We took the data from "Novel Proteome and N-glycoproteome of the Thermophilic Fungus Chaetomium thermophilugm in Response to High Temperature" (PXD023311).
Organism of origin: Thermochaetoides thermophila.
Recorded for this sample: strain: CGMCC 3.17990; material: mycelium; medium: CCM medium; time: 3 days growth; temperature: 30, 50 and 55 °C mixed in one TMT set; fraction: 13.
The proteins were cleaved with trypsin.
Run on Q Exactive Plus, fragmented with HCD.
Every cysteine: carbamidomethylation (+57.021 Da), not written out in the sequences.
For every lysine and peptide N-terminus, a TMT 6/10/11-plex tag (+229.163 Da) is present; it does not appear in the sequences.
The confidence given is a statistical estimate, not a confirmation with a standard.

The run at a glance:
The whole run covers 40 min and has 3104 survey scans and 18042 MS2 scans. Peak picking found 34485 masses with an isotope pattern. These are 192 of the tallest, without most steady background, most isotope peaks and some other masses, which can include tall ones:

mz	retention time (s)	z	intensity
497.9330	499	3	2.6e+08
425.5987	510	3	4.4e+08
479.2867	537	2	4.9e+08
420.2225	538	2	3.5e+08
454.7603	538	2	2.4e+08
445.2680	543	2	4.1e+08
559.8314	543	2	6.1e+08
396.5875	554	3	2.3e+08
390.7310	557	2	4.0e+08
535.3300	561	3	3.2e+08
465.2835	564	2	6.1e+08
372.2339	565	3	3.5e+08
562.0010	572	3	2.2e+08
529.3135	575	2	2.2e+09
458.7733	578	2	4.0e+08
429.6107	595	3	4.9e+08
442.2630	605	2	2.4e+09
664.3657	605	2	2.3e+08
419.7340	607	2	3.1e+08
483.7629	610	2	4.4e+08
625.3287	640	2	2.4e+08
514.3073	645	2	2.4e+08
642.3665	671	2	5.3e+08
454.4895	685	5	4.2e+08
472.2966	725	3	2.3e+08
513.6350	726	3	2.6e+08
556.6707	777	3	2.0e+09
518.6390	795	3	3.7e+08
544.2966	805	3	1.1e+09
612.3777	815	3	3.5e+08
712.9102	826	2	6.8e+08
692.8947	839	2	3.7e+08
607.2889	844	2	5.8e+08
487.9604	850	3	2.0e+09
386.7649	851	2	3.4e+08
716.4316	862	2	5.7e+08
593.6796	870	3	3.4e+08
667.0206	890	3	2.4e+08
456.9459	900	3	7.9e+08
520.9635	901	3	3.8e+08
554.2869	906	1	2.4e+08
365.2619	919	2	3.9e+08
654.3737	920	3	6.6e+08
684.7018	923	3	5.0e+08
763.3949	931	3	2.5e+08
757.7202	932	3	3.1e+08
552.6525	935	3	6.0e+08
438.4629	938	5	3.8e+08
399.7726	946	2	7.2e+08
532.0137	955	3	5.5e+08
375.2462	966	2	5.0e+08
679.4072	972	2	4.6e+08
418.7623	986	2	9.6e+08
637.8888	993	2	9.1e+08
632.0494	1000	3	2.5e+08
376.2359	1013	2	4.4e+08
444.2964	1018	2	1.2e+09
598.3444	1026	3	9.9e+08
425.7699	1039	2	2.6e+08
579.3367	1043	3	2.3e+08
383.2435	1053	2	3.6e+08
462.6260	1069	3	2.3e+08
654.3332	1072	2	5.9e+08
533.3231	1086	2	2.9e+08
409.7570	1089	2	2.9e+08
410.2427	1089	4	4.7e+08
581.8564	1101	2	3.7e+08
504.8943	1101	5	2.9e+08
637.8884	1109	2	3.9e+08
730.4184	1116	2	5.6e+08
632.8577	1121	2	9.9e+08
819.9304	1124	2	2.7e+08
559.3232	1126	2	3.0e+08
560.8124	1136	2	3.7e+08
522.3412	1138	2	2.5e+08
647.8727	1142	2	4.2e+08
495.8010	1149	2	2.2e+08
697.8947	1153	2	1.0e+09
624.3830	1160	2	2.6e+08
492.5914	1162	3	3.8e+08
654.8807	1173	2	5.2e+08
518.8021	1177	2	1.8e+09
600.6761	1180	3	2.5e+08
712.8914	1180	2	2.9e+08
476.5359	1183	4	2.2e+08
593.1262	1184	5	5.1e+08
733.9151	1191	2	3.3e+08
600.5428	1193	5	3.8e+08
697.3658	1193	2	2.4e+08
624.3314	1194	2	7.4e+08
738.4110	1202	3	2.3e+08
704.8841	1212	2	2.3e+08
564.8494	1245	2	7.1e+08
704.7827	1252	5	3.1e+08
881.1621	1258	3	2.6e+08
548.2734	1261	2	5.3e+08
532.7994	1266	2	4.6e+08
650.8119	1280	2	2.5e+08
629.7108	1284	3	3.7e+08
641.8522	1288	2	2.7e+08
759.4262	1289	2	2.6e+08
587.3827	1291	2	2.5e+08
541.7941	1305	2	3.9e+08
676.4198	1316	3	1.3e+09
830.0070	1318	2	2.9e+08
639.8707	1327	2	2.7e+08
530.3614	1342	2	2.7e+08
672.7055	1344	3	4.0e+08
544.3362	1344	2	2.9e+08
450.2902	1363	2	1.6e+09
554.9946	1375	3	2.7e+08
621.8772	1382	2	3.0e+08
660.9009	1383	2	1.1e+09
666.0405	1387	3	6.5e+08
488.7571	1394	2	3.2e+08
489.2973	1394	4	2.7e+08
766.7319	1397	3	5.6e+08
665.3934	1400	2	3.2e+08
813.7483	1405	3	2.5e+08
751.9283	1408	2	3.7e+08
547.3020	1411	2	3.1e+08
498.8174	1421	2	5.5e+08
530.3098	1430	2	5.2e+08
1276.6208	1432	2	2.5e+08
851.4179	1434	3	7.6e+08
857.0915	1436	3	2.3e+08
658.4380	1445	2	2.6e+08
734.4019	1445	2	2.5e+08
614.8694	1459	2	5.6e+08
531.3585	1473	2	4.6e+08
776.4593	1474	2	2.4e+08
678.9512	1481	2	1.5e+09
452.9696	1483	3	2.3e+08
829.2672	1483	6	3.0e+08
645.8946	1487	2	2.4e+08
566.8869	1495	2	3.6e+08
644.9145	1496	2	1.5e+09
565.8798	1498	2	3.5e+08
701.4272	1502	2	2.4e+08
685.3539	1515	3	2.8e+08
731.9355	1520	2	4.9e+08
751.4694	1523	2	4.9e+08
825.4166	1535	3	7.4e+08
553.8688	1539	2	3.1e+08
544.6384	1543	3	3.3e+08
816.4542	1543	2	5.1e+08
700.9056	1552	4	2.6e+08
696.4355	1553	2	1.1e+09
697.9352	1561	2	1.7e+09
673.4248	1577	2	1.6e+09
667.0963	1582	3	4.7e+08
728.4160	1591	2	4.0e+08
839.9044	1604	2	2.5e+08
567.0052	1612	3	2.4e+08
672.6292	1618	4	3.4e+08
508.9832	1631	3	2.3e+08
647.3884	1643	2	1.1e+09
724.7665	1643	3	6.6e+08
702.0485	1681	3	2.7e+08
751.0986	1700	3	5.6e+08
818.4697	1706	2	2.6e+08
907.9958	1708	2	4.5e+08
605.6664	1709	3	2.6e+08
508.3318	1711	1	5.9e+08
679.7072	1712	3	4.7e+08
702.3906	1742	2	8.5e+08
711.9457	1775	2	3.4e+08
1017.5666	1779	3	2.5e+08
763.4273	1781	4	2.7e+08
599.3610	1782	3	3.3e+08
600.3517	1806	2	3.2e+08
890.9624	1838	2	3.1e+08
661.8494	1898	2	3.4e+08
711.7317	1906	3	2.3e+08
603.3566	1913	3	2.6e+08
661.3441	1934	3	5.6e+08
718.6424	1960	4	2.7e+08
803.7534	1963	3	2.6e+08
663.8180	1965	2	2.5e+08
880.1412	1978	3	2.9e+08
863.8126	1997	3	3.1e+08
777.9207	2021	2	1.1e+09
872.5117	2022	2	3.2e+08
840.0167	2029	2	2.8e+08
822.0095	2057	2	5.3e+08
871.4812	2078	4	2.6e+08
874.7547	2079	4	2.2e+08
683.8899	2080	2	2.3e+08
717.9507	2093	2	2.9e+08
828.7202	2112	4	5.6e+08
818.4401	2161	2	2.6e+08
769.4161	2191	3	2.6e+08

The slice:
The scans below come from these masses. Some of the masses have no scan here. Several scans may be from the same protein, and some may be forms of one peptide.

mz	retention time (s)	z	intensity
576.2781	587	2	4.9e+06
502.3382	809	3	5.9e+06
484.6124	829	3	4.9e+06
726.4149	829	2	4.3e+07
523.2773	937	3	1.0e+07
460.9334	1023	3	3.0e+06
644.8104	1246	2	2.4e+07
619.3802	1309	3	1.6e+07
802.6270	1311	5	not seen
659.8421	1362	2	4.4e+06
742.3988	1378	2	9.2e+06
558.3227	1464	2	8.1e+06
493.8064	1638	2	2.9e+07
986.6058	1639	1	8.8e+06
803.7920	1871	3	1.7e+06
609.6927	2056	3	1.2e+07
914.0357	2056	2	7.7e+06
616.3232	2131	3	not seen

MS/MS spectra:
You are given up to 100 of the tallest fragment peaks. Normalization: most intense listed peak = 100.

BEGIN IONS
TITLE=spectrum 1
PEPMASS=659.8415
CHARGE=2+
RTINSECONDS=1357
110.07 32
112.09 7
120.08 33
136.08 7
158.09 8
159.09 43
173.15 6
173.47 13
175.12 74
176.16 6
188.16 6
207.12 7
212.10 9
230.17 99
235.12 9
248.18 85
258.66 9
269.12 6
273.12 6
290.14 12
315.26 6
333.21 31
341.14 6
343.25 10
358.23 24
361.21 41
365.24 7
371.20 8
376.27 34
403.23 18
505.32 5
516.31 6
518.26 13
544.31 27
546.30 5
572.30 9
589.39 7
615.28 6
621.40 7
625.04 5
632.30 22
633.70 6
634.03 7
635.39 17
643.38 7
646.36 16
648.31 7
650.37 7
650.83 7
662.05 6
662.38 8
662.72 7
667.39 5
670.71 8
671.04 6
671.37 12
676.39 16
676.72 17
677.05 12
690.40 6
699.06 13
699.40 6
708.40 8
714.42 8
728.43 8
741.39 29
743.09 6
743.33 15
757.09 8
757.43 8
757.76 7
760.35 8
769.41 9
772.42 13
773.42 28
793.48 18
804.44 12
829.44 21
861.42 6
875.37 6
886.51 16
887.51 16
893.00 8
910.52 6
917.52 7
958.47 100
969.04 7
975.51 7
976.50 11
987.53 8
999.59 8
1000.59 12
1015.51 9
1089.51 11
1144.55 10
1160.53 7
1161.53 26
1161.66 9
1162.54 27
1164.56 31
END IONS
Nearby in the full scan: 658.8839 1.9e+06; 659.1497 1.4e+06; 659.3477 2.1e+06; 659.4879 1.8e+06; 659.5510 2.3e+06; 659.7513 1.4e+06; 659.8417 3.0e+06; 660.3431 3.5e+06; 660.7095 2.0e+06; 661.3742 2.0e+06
Fragment assignments:
112.09 immonium R-NH3
158.09 y1-NH3
159.09 immonium W
175.12 y1
230.17 whole tag
333.21 a1
361.21 b1
544.31 a3
572.30 b3
643.38 a4
648.31 y5
650.83 prec-H2O^2
671.37 b4
772.42 b5
829.44 b6
861.42 y7
958.47 y8
987.53 a7
1015.51 b7
Suggested sequence: MPNVTGWER [almost certain, 99%]
Probable co-eluting peptide: ELATEILPHPPTGVDR (3+, m/z 658.70): y2 290.14, y7 741.39, b5 773.42, b6 886.51, b7 999.59

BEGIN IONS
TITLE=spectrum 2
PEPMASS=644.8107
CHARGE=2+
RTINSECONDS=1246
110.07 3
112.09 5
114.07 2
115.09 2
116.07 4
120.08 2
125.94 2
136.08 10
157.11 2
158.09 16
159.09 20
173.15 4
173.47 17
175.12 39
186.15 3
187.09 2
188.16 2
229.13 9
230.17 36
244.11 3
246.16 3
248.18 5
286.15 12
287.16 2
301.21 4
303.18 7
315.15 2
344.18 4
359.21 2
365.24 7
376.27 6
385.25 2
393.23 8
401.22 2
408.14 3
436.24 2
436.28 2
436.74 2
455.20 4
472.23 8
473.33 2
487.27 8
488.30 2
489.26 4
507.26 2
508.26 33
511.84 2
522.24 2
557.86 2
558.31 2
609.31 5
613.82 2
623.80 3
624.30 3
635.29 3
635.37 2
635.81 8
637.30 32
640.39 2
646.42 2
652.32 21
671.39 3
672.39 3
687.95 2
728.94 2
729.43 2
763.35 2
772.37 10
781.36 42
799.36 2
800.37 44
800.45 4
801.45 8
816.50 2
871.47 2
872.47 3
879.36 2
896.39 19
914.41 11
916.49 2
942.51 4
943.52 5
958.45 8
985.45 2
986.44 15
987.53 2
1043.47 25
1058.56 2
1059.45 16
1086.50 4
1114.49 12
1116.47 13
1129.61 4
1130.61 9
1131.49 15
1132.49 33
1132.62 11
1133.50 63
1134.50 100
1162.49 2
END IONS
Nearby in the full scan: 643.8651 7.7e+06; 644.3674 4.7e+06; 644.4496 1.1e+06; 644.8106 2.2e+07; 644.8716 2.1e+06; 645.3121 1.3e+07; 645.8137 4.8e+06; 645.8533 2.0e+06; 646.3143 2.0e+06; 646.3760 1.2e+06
Fragment assignments:
112.09 immonium R-NH3
136.08 immonium Y
157.11 y1-H2O
158.09 y1-NH3
159.09 immonium W
175.12 y1
229.13 y2-NH3
230.17 whole tag
244.11 int WG
246.16 y2
286.15 y3-NH3
303.18 y3
315.15 int WGA
365.24 a1
393.23 b1
408.14 int DEY
472.23 y4-NH3
489.26 y4
508.26 b2
609.31 a3
635.29 y5-NH3
635.81 prec-H2O^2
637.30 b3
652.32 y5
763.35 y6-H2O
772.37 a4
781.36 y6
800.37 b4
879.36 y7-NH3
896.39 y7
958.45 a5
986.44 b5
1043.47 b6
1086.50 a7
1114.49 b7
Suggested sequence: YDEYWGAR [almost certain, 99%]
Probable co-eluting peptide: AADAIEAAVAR (2+, m/z 643.87): b3 487.27, b4 558.31, b5 671.39, b7 871.47, b8 942.51

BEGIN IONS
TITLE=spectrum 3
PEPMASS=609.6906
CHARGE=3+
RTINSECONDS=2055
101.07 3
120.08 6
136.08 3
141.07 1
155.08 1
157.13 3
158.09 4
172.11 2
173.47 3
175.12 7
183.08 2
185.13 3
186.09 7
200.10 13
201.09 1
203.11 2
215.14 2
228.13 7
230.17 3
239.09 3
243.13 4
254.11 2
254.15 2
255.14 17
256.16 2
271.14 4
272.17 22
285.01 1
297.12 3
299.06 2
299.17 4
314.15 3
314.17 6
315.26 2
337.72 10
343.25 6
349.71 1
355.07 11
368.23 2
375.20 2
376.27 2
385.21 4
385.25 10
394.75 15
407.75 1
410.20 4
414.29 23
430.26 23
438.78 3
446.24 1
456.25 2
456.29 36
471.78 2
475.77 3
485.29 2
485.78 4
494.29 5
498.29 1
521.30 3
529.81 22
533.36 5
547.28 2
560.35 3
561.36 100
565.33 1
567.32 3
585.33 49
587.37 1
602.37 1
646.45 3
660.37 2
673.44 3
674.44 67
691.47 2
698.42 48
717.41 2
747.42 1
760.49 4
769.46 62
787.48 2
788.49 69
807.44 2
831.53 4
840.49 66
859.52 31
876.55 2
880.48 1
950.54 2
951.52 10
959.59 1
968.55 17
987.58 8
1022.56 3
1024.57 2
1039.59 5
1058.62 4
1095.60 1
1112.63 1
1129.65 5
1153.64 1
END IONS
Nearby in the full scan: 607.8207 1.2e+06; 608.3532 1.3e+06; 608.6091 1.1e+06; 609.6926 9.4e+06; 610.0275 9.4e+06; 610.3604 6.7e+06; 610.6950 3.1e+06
Fragment assignments:
101.07 immonium Q
120.08 immonium F
157.13 int AL-CO
158.09 y1-NH3
172.11 int AQ-CO
175.12 y1
183.08 int EA-H2O
185.13 int AL
186.09 int NA
200.10 int AQ
201.09 int EA
215.14 int LE-CO
228.13 int LN
230.17 whole tag
243.13 int LE
255.14 y2-NH3
256.16 int AAL
271.14 int AQA
272.17 y2
299.17 int LNA
314.15 int NAQ
314.17 int ALE
315.26 a1
343.25 b1
349.71 y6^2
368.23 y3-NH3
375.20 int FLN
385.21 int AALE
385.25 y3
414.29 b2
446.24 int AFLN
456.29 y4
475.77 y9-H2O^2
533.36 a3
561.36 b3
567.32 y5-H2O
585.33 y5
646.45 a4
674.44 b4
698.42 y6
760.49 a5
769.46 y7
788.49 b5
831.53 a6
840.49 y8
859.52 b6
950.54 y9-H2O
951.52 y9-NH3
959.59 a7
968.55 y9
987.58 b7
1022.56 y10-NH3
1039.59 y10
1058.62 b8
1112.63 b9-NH3
1129.65 b9
1153.64 y11
Suggested sequence: LAFLNAQAALEALPR [almost certain, 99%]

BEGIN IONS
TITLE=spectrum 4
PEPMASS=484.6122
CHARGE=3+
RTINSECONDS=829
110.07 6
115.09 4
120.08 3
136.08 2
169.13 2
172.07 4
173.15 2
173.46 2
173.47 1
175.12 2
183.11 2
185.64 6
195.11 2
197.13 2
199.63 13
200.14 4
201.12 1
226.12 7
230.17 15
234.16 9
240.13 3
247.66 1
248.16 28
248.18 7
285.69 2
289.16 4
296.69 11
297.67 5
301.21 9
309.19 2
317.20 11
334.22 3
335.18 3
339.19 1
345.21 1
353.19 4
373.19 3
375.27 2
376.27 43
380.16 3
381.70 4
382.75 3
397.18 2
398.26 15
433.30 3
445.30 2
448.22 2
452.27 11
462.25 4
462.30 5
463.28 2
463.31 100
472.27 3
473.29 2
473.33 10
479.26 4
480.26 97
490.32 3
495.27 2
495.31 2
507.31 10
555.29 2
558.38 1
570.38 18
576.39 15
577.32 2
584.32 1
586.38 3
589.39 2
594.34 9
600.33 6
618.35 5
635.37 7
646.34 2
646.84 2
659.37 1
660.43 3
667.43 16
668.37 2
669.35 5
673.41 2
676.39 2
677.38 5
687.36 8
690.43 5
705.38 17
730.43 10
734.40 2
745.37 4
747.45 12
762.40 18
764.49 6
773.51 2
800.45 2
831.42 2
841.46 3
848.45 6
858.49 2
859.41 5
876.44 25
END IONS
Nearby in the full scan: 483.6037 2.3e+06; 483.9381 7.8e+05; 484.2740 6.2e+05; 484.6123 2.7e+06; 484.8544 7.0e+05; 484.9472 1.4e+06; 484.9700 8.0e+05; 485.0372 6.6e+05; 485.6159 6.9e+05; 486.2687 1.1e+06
Fragment assignments:
136.08 immonium Y
172.07 int GN
183.11 int IS-H2O
201.12 int IS
226.12 int PQ
230.17 whole tag
317.20 b1
376.27 y1
397.18 int PQGN
445.30 y2-H2O
452.27 a2
462.25 b2-H2O
463.31 y2
480.26 b2
558.38 y3-H2O
576.39 y3
577.32 b3
673.41 y4-NH3
677.38 a4
687.36 b4-H2O
690.43 y4
705.38 b4
730.43 y5-NH3
734.40 a5
745.37 b5-NH3
747.45 y5
762.40 b5
848.45 a6
858.49 y6-NH3
859.41 b6-NH3
876.44 b6
Suggested sequence: SYPQGNISK [almost certain, 99%]

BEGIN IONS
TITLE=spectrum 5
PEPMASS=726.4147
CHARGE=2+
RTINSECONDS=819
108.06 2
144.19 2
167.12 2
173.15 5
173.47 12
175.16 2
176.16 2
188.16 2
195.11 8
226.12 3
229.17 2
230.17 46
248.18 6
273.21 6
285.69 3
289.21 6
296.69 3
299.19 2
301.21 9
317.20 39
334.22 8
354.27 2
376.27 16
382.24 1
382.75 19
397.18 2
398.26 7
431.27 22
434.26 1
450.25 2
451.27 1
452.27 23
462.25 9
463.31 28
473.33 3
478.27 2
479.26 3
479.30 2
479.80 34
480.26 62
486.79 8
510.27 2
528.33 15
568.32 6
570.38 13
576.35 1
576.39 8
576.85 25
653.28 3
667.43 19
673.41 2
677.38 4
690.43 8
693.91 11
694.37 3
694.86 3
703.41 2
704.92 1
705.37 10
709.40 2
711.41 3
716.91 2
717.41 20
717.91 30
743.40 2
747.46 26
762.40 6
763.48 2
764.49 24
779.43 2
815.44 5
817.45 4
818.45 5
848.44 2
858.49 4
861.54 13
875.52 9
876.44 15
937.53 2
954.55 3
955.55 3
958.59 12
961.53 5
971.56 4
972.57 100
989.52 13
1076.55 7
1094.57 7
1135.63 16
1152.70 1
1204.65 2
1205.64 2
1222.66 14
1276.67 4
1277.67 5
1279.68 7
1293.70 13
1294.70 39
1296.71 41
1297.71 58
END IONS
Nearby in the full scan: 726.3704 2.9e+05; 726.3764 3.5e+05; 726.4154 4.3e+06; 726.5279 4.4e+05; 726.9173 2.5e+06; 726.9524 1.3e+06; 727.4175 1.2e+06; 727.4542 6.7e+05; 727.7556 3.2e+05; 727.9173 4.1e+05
Same neutral mass as scan 4, at another charge and at about the same time. Recurring here: that scan's b4, b5, b6, y1, y2, y3, y4 and y5.
Fragment assignments:
226.12 int PQ
230.17 whole tag
289.21 a1
317.20 b1
376.27 y1
397.18 int PQGN
452.27 a2
462.25 b2-H2O
463.31 y2
478.27 y7-NH3^2
480.26 b2
486.79 y7^2
510.27 int PQGNI
568.32 y8^2
576.39 y3
673.41 y4-NH3
677.38 a4
690.43 y4
705.37 b4
717.41 prec-H2O^2
717.91 prec-NH3^2
747.46 y5
762.40 b5
848.44 a6
875.52 y6
876.44 b6
954.55 y7-H2O
961.53 a7
972.57 y7
989.52 b7
1076.55 b8
1135.63 y8
Suggested sequence: SYPQGNISK [almost certain, 99%]

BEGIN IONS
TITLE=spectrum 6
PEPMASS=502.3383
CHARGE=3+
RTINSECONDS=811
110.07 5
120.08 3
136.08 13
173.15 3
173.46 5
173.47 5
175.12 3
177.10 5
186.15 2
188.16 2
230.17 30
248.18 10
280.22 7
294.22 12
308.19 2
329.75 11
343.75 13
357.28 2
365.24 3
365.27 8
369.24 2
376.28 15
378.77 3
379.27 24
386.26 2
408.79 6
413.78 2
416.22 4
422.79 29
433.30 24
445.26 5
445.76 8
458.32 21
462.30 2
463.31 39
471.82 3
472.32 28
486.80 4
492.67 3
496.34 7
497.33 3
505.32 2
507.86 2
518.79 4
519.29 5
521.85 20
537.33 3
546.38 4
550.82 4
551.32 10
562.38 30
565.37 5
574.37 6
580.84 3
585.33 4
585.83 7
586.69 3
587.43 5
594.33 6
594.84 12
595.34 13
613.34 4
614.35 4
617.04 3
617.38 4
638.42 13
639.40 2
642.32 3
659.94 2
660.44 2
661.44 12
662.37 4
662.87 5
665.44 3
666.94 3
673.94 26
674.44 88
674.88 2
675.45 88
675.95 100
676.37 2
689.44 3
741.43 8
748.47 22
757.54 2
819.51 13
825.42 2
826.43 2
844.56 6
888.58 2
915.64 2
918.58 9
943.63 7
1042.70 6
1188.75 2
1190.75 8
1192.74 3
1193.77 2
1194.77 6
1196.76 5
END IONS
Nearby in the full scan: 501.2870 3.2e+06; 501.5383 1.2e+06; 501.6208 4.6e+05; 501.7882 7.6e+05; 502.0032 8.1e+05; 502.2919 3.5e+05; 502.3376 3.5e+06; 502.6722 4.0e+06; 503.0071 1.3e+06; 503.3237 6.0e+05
Fragment assignments:
230.17 whole tag
294.22 b1^2
343.75 b2^2
376.28 y1
379.27 b3^2
413.78 b4-H2O^2
422.79 b4^2
463.31 y2
472.32 b5^2
496.34 prec-H2O^3
521.85 b6^2
562.38 y3
565.37 b7^2
587.43 b1
661.44 y4
748.47 y5
757.54 b3
819.51 y6
844.56 b4
915.64 a5
918.58 y7
943.63 b5
1042.70 b6
Suggested sequence: KVASVVSK [almost certain, 99%]

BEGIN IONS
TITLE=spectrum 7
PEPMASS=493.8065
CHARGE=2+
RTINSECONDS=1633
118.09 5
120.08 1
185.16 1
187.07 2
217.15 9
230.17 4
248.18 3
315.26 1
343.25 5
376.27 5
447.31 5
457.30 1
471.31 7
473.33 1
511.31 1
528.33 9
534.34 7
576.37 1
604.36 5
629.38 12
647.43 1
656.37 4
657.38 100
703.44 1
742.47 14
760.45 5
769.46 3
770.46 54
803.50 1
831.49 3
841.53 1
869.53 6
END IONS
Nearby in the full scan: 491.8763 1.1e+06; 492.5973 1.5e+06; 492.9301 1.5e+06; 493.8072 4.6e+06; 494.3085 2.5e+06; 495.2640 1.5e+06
Fragment assignments:
118.09 y1
187.07 int GE
217.15 y2
230.17 whole tag
315.26 a1
343.25 b1
471.31 b2
511.31 b3-NH3
528.33 b3
629.38 a4
657.38 b4
742.47 a5
770.46 b5
841.53 a6
869.53 b6
Suggested sequence: LQGEIVV [almost certain, 99%]

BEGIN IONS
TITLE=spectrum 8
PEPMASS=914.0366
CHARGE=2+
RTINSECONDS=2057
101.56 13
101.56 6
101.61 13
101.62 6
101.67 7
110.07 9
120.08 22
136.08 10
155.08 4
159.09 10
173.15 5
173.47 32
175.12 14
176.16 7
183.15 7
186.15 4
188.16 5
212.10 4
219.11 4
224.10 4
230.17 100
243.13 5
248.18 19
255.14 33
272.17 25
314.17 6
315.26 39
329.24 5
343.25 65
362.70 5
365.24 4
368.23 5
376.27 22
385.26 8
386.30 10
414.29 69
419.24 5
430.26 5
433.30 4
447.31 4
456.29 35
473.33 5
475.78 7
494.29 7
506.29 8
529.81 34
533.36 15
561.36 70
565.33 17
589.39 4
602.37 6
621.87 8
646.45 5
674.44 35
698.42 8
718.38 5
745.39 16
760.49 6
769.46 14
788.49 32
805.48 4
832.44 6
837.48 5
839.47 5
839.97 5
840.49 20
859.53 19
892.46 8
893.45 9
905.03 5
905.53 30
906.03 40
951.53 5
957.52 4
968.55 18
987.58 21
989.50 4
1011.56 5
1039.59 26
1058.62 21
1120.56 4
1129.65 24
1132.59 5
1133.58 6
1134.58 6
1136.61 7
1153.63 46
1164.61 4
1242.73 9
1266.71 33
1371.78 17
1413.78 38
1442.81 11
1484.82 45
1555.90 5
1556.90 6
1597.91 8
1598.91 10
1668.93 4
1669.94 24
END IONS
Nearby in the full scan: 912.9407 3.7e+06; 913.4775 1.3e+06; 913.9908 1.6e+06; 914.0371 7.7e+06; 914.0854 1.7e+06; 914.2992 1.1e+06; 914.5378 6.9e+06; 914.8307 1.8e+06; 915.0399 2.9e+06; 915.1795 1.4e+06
Same neutral mass as scan 3, at another charge and at about the same time. The peaks in common include that scan's y3, y4, y6, y7, y8, y9, y10 and y11.
Fragment assignments:
120.08 immonium F
175.12 y1
219.11 int AF
230.17 whole tag
243.13 int LE
255.14 y2-NH3
272.17 y2
314.17 int ALE
315.26 a1
343.25 b1
368.23 y3-NH3
385.26 y3
386.30 a2
414.29 b2
456.29 y4
533.36 a3
561.36 b3
646.45 a4
674.44 b4
698.42 y6
760.49 a5
769.46 y7
788.49 b5
840.49 y8
859.53 b6
905.03 prec-H2O^2
905.53 prec-NH3^2
906.03 prec-NH3^2 isotope
968.55 y9
987.58 b7
1039.59 y10
1058.62 b8
1129.65 b9
1136.61 y11-NH3
1153.63 y11
1242.73 b10
1266.71 y12
1371.78 b11
1413.78 y13
1442.81 b12
1484.82 y14
1555.90 b13
1556.90 b13 isotope
Suggested sequence: LAFLNAQAALEALPR [almost certain, 99%]

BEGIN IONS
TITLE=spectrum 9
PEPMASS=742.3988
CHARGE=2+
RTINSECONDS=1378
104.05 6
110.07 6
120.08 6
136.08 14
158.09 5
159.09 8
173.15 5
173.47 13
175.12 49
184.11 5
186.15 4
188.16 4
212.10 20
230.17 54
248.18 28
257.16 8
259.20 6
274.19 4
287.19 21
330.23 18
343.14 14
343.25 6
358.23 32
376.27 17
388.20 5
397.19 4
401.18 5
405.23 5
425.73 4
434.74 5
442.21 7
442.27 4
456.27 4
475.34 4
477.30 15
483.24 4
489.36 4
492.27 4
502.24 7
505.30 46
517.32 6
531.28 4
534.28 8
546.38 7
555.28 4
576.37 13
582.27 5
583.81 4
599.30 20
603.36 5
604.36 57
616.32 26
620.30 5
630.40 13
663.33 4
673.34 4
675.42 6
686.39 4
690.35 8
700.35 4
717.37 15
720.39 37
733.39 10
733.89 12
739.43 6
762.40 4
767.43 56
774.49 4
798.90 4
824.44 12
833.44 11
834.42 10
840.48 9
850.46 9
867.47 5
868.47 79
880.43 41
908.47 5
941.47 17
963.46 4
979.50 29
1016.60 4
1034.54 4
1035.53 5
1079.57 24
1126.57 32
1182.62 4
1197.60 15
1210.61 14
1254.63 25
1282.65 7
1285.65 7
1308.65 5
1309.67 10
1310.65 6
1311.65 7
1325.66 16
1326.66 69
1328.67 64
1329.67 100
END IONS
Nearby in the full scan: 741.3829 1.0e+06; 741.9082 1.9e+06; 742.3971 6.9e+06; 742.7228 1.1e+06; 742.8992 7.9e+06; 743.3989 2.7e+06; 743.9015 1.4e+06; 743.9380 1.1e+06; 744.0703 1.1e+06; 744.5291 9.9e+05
Fragment assignments:
104.05 immonium M
120.08 immonium F
136.08 immonium Y
158.09 y1-NH3
175.12 y1
184.11 int PN-CO
212.10 int PN
230.17 whole tag
257.16 y2-NH3
259.20 a1
274.19 y2
287.19 b1
330.23 a2
343.14 int PNM
358.23 b2
388.20 y3-NH3
405.23 y3
442.21 int PNMV
477.30 a3
502.24 y4-NH3
505.30 b3
555.28 y9-NH3^2
576.37 a4
599.30 y5-NH3
604.36 b4
616.32 y5
700.35 y6-NH3
717.37 y6
733.39 prec-H2O^2
733.89 prec-H2O^2 isotope
739.43 a5
767.43 b5
840.48 a6
850.46 b6-H2O
868.47 b6
880.43 y7
979.50 y8
1079.57 b8
1126.57 y9
1182.62 a9
1197.60 y10
1210.61 b9
1309.67 b10
Suggested sequence: GAFVYTPNMVR [almost certain, 99%]

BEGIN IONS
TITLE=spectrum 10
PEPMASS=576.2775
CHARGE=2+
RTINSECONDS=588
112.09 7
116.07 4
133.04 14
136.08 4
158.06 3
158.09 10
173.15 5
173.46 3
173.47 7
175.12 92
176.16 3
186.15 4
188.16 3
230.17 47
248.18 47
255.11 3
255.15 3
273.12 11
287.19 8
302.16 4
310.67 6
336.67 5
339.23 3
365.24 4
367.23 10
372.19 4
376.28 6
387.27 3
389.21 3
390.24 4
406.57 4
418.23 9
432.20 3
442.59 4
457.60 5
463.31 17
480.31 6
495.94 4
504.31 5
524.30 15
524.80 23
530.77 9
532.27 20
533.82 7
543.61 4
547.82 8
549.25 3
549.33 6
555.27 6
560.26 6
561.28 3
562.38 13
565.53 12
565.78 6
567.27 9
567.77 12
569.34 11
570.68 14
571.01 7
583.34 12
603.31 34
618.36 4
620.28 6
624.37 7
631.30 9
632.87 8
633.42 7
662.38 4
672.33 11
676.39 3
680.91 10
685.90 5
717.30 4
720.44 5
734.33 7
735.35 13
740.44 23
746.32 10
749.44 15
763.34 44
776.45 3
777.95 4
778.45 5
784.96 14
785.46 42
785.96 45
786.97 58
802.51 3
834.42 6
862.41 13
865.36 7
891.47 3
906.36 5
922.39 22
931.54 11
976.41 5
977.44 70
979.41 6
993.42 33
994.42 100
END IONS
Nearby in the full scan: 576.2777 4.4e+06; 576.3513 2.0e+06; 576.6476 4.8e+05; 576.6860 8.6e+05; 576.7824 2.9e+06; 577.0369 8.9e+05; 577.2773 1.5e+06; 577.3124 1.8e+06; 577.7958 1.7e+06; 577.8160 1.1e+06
Fragment assignments:
112.09 immonium R-NH3
133.04 immonium C(cam)
158.09 y1-NH3
175.12 y1
230.17 whole tag
273.12 y2-NH3
287.19 b1
372.19 y3-NH3
389.21 y3
390.24 a2
418.23 b2
532.27 b3
549.25 y4
567.27 prec-H2O^2
567.77 prec-NH3^2
603.31 b4
620.28 y5
717.30 y6-NH3
734.33 y6
735.35 a5
746.32 b5-NH3
763.34 b5
834.42 a6
862.41 b6
865.36 y7
977.44 b7
Suggested sequence: GMNACVDR [almost certain, 99%]

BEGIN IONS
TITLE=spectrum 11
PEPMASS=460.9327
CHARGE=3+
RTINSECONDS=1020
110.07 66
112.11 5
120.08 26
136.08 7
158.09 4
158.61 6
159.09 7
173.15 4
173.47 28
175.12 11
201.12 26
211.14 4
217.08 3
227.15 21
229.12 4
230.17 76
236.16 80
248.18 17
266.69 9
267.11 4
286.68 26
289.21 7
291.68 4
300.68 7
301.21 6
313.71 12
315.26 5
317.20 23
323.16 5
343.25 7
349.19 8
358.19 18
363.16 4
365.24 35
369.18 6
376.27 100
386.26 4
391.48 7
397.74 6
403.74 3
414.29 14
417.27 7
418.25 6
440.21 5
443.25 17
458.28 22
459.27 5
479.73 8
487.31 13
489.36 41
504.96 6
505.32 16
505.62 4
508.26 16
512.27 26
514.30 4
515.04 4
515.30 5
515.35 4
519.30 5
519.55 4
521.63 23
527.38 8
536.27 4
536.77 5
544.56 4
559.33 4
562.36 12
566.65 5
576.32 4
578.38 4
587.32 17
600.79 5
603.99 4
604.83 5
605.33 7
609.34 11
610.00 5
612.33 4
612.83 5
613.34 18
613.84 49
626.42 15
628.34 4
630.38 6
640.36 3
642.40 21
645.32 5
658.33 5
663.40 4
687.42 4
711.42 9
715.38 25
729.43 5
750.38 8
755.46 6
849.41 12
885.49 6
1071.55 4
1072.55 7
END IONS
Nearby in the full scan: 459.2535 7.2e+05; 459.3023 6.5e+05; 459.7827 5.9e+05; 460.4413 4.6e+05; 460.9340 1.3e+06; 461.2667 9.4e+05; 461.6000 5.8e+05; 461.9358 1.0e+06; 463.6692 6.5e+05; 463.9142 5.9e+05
Fragment assignments: no ion series assigned
Suggested sequence: not identified

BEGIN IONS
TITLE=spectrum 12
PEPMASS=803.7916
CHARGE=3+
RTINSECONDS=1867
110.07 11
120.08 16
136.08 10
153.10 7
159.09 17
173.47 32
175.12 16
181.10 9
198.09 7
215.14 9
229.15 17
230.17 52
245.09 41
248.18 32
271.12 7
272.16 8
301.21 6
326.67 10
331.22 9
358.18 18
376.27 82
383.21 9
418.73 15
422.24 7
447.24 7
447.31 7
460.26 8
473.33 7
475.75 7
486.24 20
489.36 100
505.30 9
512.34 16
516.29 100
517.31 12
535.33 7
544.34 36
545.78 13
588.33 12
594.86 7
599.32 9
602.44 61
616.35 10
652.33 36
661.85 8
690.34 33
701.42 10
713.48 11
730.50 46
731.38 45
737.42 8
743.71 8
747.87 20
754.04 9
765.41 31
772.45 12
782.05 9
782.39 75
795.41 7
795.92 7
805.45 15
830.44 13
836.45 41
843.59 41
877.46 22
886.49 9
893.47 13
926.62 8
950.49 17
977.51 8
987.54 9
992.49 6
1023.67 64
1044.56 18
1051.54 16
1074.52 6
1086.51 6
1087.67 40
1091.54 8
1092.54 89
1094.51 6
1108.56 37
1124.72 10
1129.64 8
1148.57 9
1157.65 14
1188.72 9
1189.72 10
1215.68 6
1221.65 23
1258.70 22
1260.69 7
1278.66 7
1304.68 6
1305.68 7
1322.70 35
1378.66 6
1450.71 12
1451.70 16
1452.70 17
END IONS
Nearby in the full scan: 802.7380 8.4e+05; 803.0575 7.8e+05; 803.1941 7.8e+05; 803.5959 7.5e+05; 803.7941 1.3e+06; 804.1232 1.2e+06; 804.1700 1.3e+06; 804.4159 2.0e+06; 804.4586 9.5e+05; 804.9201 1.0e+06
Fragment assignments:
120.08 immonium F
230.17 whole tag
272.16 int TGI
301.21 b1
358.18 int PM[Oxidation]L
376.27 y1
486.24 int PM[Oxidation]LQ
489.36 y2
505.30 b3
512.34 y7-CH4SO^2
544.34 y7^2
588.33 b4-CH4SO
594.86 y8^2
599.32 int PM[Oxidation]LQI
602.44 y3
652.33 b4
701.42 b5-CH4SO
713.48 y4-NH3
730.50 y4
737.42 a5
765.41 b5
772.45 b6-CH4SO
836.45 b6
843.59 y5
886.49 b8-CH4SO
893.47 b7
926.62 y6-CH4SO
950.49 b8
987.54 b9-CH4SO
1023.67 y7-CH4SO
1044.56 b10-CH4SO
1051.54 b9
1087.67 y7
1108.56 b10
1124.72 y8-CH4SO
1157.65 b11-CH4SO
1188.72 y8
1189.72 y8 isotope
1221.65 b11
1258.70 b12-CH4SO
1304.68 b12-H2O
1305.68 b12-H2O isotope
1322.70 b12
Suggested sequence: AFGM[Oxidation]IAGGTGITPM[Oxidation]LQIIK [almost certain, 99%]

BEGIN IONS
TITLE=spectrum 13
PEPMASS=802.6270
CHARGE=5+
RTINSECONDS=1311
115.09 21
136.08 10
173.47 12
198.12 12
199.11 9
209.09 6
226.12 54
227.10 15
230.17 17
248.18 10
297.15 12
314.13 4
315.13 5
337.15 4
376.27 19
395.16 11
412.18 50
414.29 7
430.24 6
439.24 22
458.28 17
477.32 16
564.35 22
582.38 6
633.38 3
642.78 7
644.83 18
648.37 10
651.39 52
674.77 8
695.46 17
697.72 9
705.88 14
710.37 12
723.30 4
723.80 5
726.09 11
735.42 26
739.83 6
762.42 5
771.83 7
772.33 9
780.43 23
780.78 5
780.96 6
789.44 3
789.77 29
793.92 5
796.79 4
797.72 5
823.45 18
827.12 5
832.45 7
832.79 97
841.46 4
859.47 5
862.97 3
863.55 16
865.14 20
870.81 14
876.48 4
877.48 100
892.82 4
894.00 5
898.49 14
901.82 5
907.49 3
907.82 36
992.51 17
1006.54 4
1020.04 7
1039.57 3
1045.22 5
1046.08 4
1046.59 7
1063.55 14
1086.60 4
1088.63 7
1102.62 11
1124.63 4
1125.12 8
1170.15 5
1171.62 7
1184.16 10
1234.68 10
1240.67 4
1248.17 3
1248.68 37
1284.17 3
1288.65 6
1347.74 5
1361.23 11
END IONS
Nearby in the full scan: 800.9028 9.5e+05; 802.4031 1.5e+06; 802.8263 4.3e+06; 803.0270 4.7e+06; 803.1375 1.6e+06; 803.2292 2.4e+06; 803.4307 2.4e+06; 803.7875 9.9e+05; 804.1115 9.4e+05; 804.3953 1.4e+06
Fragment assignments:
136.08 immonium Y
198.12 int PQ-CO
199.11 int EP-CO
209.09 int EP-H2O
226.12 int PQ
227.10 int EP
230.17 whole tag
297.15 int PQA
314.13 int PES
315.13 int QAD
376.27 y1
412.18 int PQAD
430.24 y6-H2O^2
439.24 y6^2
458.28 b2
477.32 y2
564.35 y3
633.38 y4-H2O
644.83 y10^2
648.37 b7^2
651.39 y4
697.72 b15^3
705.88 b8^2
710.37 b4
735.42 b16^3
762.42 y5-H2O
780.43 y5
789.77 b17^3
832.79 b18^3
859.47 y6-H2O
862.97 b11^2
865.14 b19^3
877.48 y6
907.82 b20^3
992.51 y7
1006.54 b23^3
1046.08 b15^2
1046.59 b15^2 isotope
1063.55 y8
1102.62 b16^2
1184.16 b17^2
1248.68 b18^2
1288.65 y10
1361.23 b20^2
Suggested sequence: LDHDKLDDSARPVLGLYEPQPQADPESSTK [almost certain, 99%]

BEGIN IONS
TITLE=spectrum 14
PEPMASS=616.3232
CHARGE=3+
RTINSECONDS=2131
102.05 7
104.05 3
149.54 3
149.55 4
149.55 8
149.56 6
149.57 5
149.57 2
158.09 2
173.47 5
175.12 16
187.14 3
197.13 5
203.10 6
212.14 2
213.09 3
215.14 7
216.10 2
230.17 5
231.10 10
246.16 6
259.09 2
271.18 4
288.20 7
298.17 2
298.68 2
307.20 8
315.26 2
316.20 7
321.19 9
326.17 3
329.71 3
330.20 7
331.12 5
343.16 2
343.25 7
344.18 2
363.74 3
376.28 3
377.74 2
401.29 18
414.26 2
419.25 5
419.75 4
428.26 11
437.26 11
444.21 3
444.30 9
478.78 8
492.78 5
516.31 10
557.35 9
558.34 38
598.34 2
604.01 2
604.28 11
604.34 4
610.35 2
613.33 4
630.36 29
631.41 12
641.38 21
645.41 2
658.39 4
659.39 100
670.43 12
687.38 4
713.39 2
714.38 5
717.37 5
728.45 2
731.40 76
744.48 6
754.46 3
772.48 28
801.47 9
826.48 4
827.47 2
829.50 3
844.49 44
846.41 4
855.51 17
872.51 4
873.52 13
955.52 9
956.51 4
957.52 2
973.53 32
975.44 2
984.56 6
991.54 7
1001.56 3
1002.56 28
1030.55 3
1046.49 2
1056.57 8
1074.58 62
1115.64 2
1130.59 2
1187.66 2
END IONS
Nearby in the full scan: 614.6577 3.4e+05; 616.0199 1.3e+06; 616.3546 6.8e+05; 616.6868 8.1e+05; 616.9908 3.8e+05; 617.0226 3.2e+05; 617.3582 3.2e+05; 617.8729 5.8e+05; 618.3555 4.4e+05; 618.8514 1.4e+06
Fragment assignments:
102.05 immonium E
104.05 immonium M
158.09 y1-NH3
175.12 y1
230.17 whole tag
246.16 y2
557.35 b3
604.28 y5
670.43 b4
717.37 y6
801.47 b5
846.41 y7
872.51 b6
975.44 y8
1001.56 b7
1046.49 y9
1130.59 b8
Suggested sequence: VIDIMAEELGWDAR [highly likely, 90%]
Probable co-eluting peptide: LTNTLTELTNDILR (3+, m/z 616.02): y2 288.20, y3 401.29, b2 444.30, y4 516.31, b3 558.34, y5 630.36, b4 659.39, y6 731.40, b5 772.48, y7 844.49, b6 873.52, y8 973.53, b7 1002.56, y9 1074.58, b8 1115.64, y10 1187.66

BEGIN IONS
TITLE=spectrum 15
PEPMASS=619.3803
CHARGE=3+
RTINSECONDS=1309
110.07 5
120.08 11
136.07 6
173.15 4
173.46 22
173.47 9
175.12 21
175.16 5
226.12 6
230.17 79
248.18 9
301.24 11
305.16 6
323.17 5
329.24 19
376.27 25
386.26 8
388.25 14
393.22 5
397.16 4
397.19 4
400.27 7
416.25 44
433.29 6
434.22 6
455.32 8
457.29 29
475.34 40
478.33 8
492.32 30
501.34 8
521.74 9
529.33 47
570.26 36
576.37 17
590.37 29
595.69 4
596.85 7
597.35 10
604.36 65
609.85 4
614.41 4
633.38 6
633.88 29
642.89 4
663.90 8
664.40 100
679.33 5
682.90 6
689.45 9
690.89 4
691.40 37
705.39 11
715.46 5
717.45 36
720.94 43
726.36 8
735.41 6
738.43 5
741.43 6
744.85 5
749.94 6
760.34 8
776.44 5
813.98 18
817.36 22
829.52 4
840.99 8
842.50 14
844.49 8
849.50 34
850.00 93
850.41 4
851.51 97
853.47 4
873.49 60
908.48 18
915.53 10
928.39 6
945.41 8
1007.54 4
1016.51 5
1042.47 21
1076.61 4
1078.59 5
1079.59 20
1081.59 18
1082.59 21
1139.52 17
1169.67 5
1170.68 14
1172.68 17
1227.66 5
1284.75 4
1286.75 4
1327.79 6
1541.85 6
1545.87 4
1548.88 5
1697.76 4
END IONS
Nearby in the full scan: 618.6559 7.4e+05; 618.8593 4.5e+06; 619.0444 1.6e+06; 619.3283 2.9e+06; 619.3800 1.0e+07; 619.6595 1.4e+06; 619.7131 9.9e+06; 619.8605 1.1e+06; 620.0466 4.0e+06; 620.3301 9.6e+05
Fragment assignments:
230.17 whole tag
376.27 y1
388.25 a1
416.25 b1
475.34 y2
492.32 b4^2
501.34 a2
529.33 b2
576.37 b6^2
590.37 y3
633.88 b7^2
664.40 y8^2
691.40 b8^2
705.39 y4
720.94 y9^2
738.43 int PKPAD
873.49 y6
1327.79 y8
Suggested sequence: WLPKPADDVK [almost certain, 99%]
Probable co-eluting peptide: VALTTEAFR (2+, m/z 618.86): y1 175.12, y3 393.22, b2 400.27, b4 614.41, b5 715.46, b6 844.49, y8 908.48, b7 915.53

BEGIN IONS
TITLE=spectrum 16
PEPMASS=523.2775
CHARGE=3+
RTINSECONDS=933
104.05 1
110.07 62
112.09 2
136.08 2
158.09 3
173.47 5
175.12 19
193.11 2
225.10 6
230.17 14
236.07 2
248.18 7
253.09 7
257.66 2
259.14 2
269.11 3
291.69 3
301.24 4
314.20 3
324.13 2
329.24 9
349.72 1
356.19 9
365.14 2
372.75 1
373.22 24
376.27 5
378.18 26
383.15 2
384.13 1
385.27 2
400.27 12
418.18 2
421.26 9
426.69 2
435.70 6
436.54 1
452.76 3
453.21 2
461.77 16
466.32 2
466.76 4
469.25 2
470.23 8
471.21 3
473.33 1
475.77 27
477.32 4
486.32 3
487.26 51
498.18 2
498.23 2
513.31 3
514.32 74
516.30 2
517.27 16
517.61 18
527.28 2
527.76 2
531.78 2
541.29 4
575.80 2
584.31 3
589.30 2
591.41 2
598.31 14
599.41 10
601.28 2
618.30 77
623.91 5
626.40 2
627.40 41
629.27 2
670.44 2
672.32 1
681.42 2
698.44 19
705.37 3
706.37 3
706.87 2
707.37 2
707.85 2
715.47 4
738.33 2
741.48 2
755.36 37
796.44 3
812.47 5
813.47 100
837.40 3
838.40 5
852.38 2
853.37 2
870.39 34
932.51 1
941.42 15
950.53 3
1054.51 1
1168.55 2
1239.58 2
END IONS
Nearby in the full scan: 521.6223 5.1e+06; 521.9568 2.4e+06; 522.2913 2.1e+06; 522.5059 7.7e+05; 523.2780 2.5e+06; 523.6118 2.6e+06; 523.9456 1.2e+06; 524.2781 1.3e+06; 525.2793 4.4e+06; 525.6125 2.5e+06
Fragment assignments:
104.05 immonium M
110.07 immonium H
112.09 immonium R-NH3
158.09 y1-NH3
175.12 y1
225.10 int DH-CO
230.17 whole tag
253.09 int DH
259.14 y2-NH3
269.11 int HM
301.24 a1
324.13 int ADH
329.24 b1
356.19 y3-NH3
373.22 y3
378.18 y6^2
383.15 int HMN
384.13 int DHM
400.27 b2
426.69 y7-H2O^2
435.70 y7^2
466.76 b7-H2O^2
469.25 y4-H2O
470.23 y4-NH3
471.21 y8^2
475.77 b7^2
486.32 a3
487.26 y4
498.18 int DHMN
514.32 b3
517.27 prec-H2O^3
517.61 prec-NH3^3
527.76 y9^2
541.29 b8^2
589.30 b9-H2O^2
598.31 b9^2
599.41 a4
601.28 y5-NH3
618.30 y5
627.40 b4
670.44 a5
681.42 b5-NH3
698.44 b5
738.33 y6-NH3
755.36 y6
796.44 b6-NH3
813.47 b6
852.38 y7-H2O
853.37 y7-NH3
870.39 y7
932.51 b7-H2O
941.42 y8
950.53 b7
1054.51 y9
1168.55 y10
1239.58 y11
Suggested sequence: VANLADHMNPTR [almost certain, 99%]

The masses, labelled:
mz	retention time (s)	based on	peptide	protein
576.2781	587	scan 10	GMNACVDR	Beta-glucosidase cel3A (G0SG40)
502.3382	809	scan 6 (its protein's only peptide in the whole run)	KVASVVSK	NIP1 (rests on one peptide)
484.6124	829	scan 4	SYPQGNISK	NADH-cytochrome b5 reductase (G0S4G1)
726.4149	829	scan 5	SYPQGNISK	NADH-cytochrome b5 reductase (G0S4G1)
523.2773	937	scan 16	VANLADHMNPTR	Ubiquitin-like modifier-activating enzyme ATG7 (G0SDM2)
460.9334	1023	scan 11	unknown	-
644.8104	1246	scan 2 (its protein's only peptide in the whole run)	YDEYWGAR	Amino acid permease/ SLC12A domain-containing protein (G0RZ58) (rests on one peptide)
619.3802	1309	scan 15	WLPKPADDVK	NADH-cytochrome b5 reductase (G0S4G1)
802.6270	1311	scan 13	LDHDKLDDSARPVLGLYEPQPQADPESSTK	Ubiquitin-like modifier-activating enzyme ATG7 (G0SDM2)
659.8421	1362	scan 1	MPNVTGWER	Ubiquitin-like modifier-activating enzyme ATG7 (G0SDM2)
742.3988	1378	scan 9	GAFVYTPNMVR	NADH-cytochrome b5 reductase (G0S4G1)
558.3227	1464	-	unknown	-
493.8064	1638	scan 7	LQGEIVV	Beta-glucosidase cel3A (G0SG40)
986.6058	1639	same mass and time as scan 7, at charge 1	LQGEIVV	Beta-glucosidase cel3A (G0SG40)
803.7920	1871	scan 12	AFGM[Oxidation]IAGGTGITPM[Oxidation]LQIIK	NADH-cytochrome b5 reductase (G0S4G1)
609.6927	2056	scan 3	LAFLNAQAALEALPR	glycerol-3-phosphate dehydrogenase (G0RZ04)
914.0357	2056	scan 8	LAFLNAQAALEALPR	glycerol-3-phosphate dehydrogenase (G0RZ04)
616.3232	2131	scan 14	VIDIMAEELGWDAR	glycerol-3-phosphate dehydrogenase (G0RZ04)

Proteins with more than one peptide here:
- Scans 1, 13 and 16: 3 peptides of Ubiquitin-like modifier-activating enzyme ATG7 (CTHT_0052280, G0SDM2, Chaetomium thermophilum). These scans cover residues 26-55, 306-314 and 324-335 of its 699 residues.
- Scans 3, 8 and 14: 2 peptides of glycerol-3-phosphate dehydrogenase (CTHT_0001210, G0RZ04, Chaetomium thermophilum). These scans cover residues 595-623 of its 683 residues.
- Scans 4, 5, 9, 12 and 15: 4 peptides of NADH-cytochrome b5 reductase (CTHT_0022690, G0S4G1, Chaetomium thermophilum). These scans cover residues 138-146, 164-193 and 263-272 of its 310 residues.
- Scans 7 and 10: 2 peptides of Beta-glucosidase cel3A (CTHT_0064940, G0SG40, Chaetomium thermophilum). These scans cover residues 387-394 and 728-734 of its 734 residues.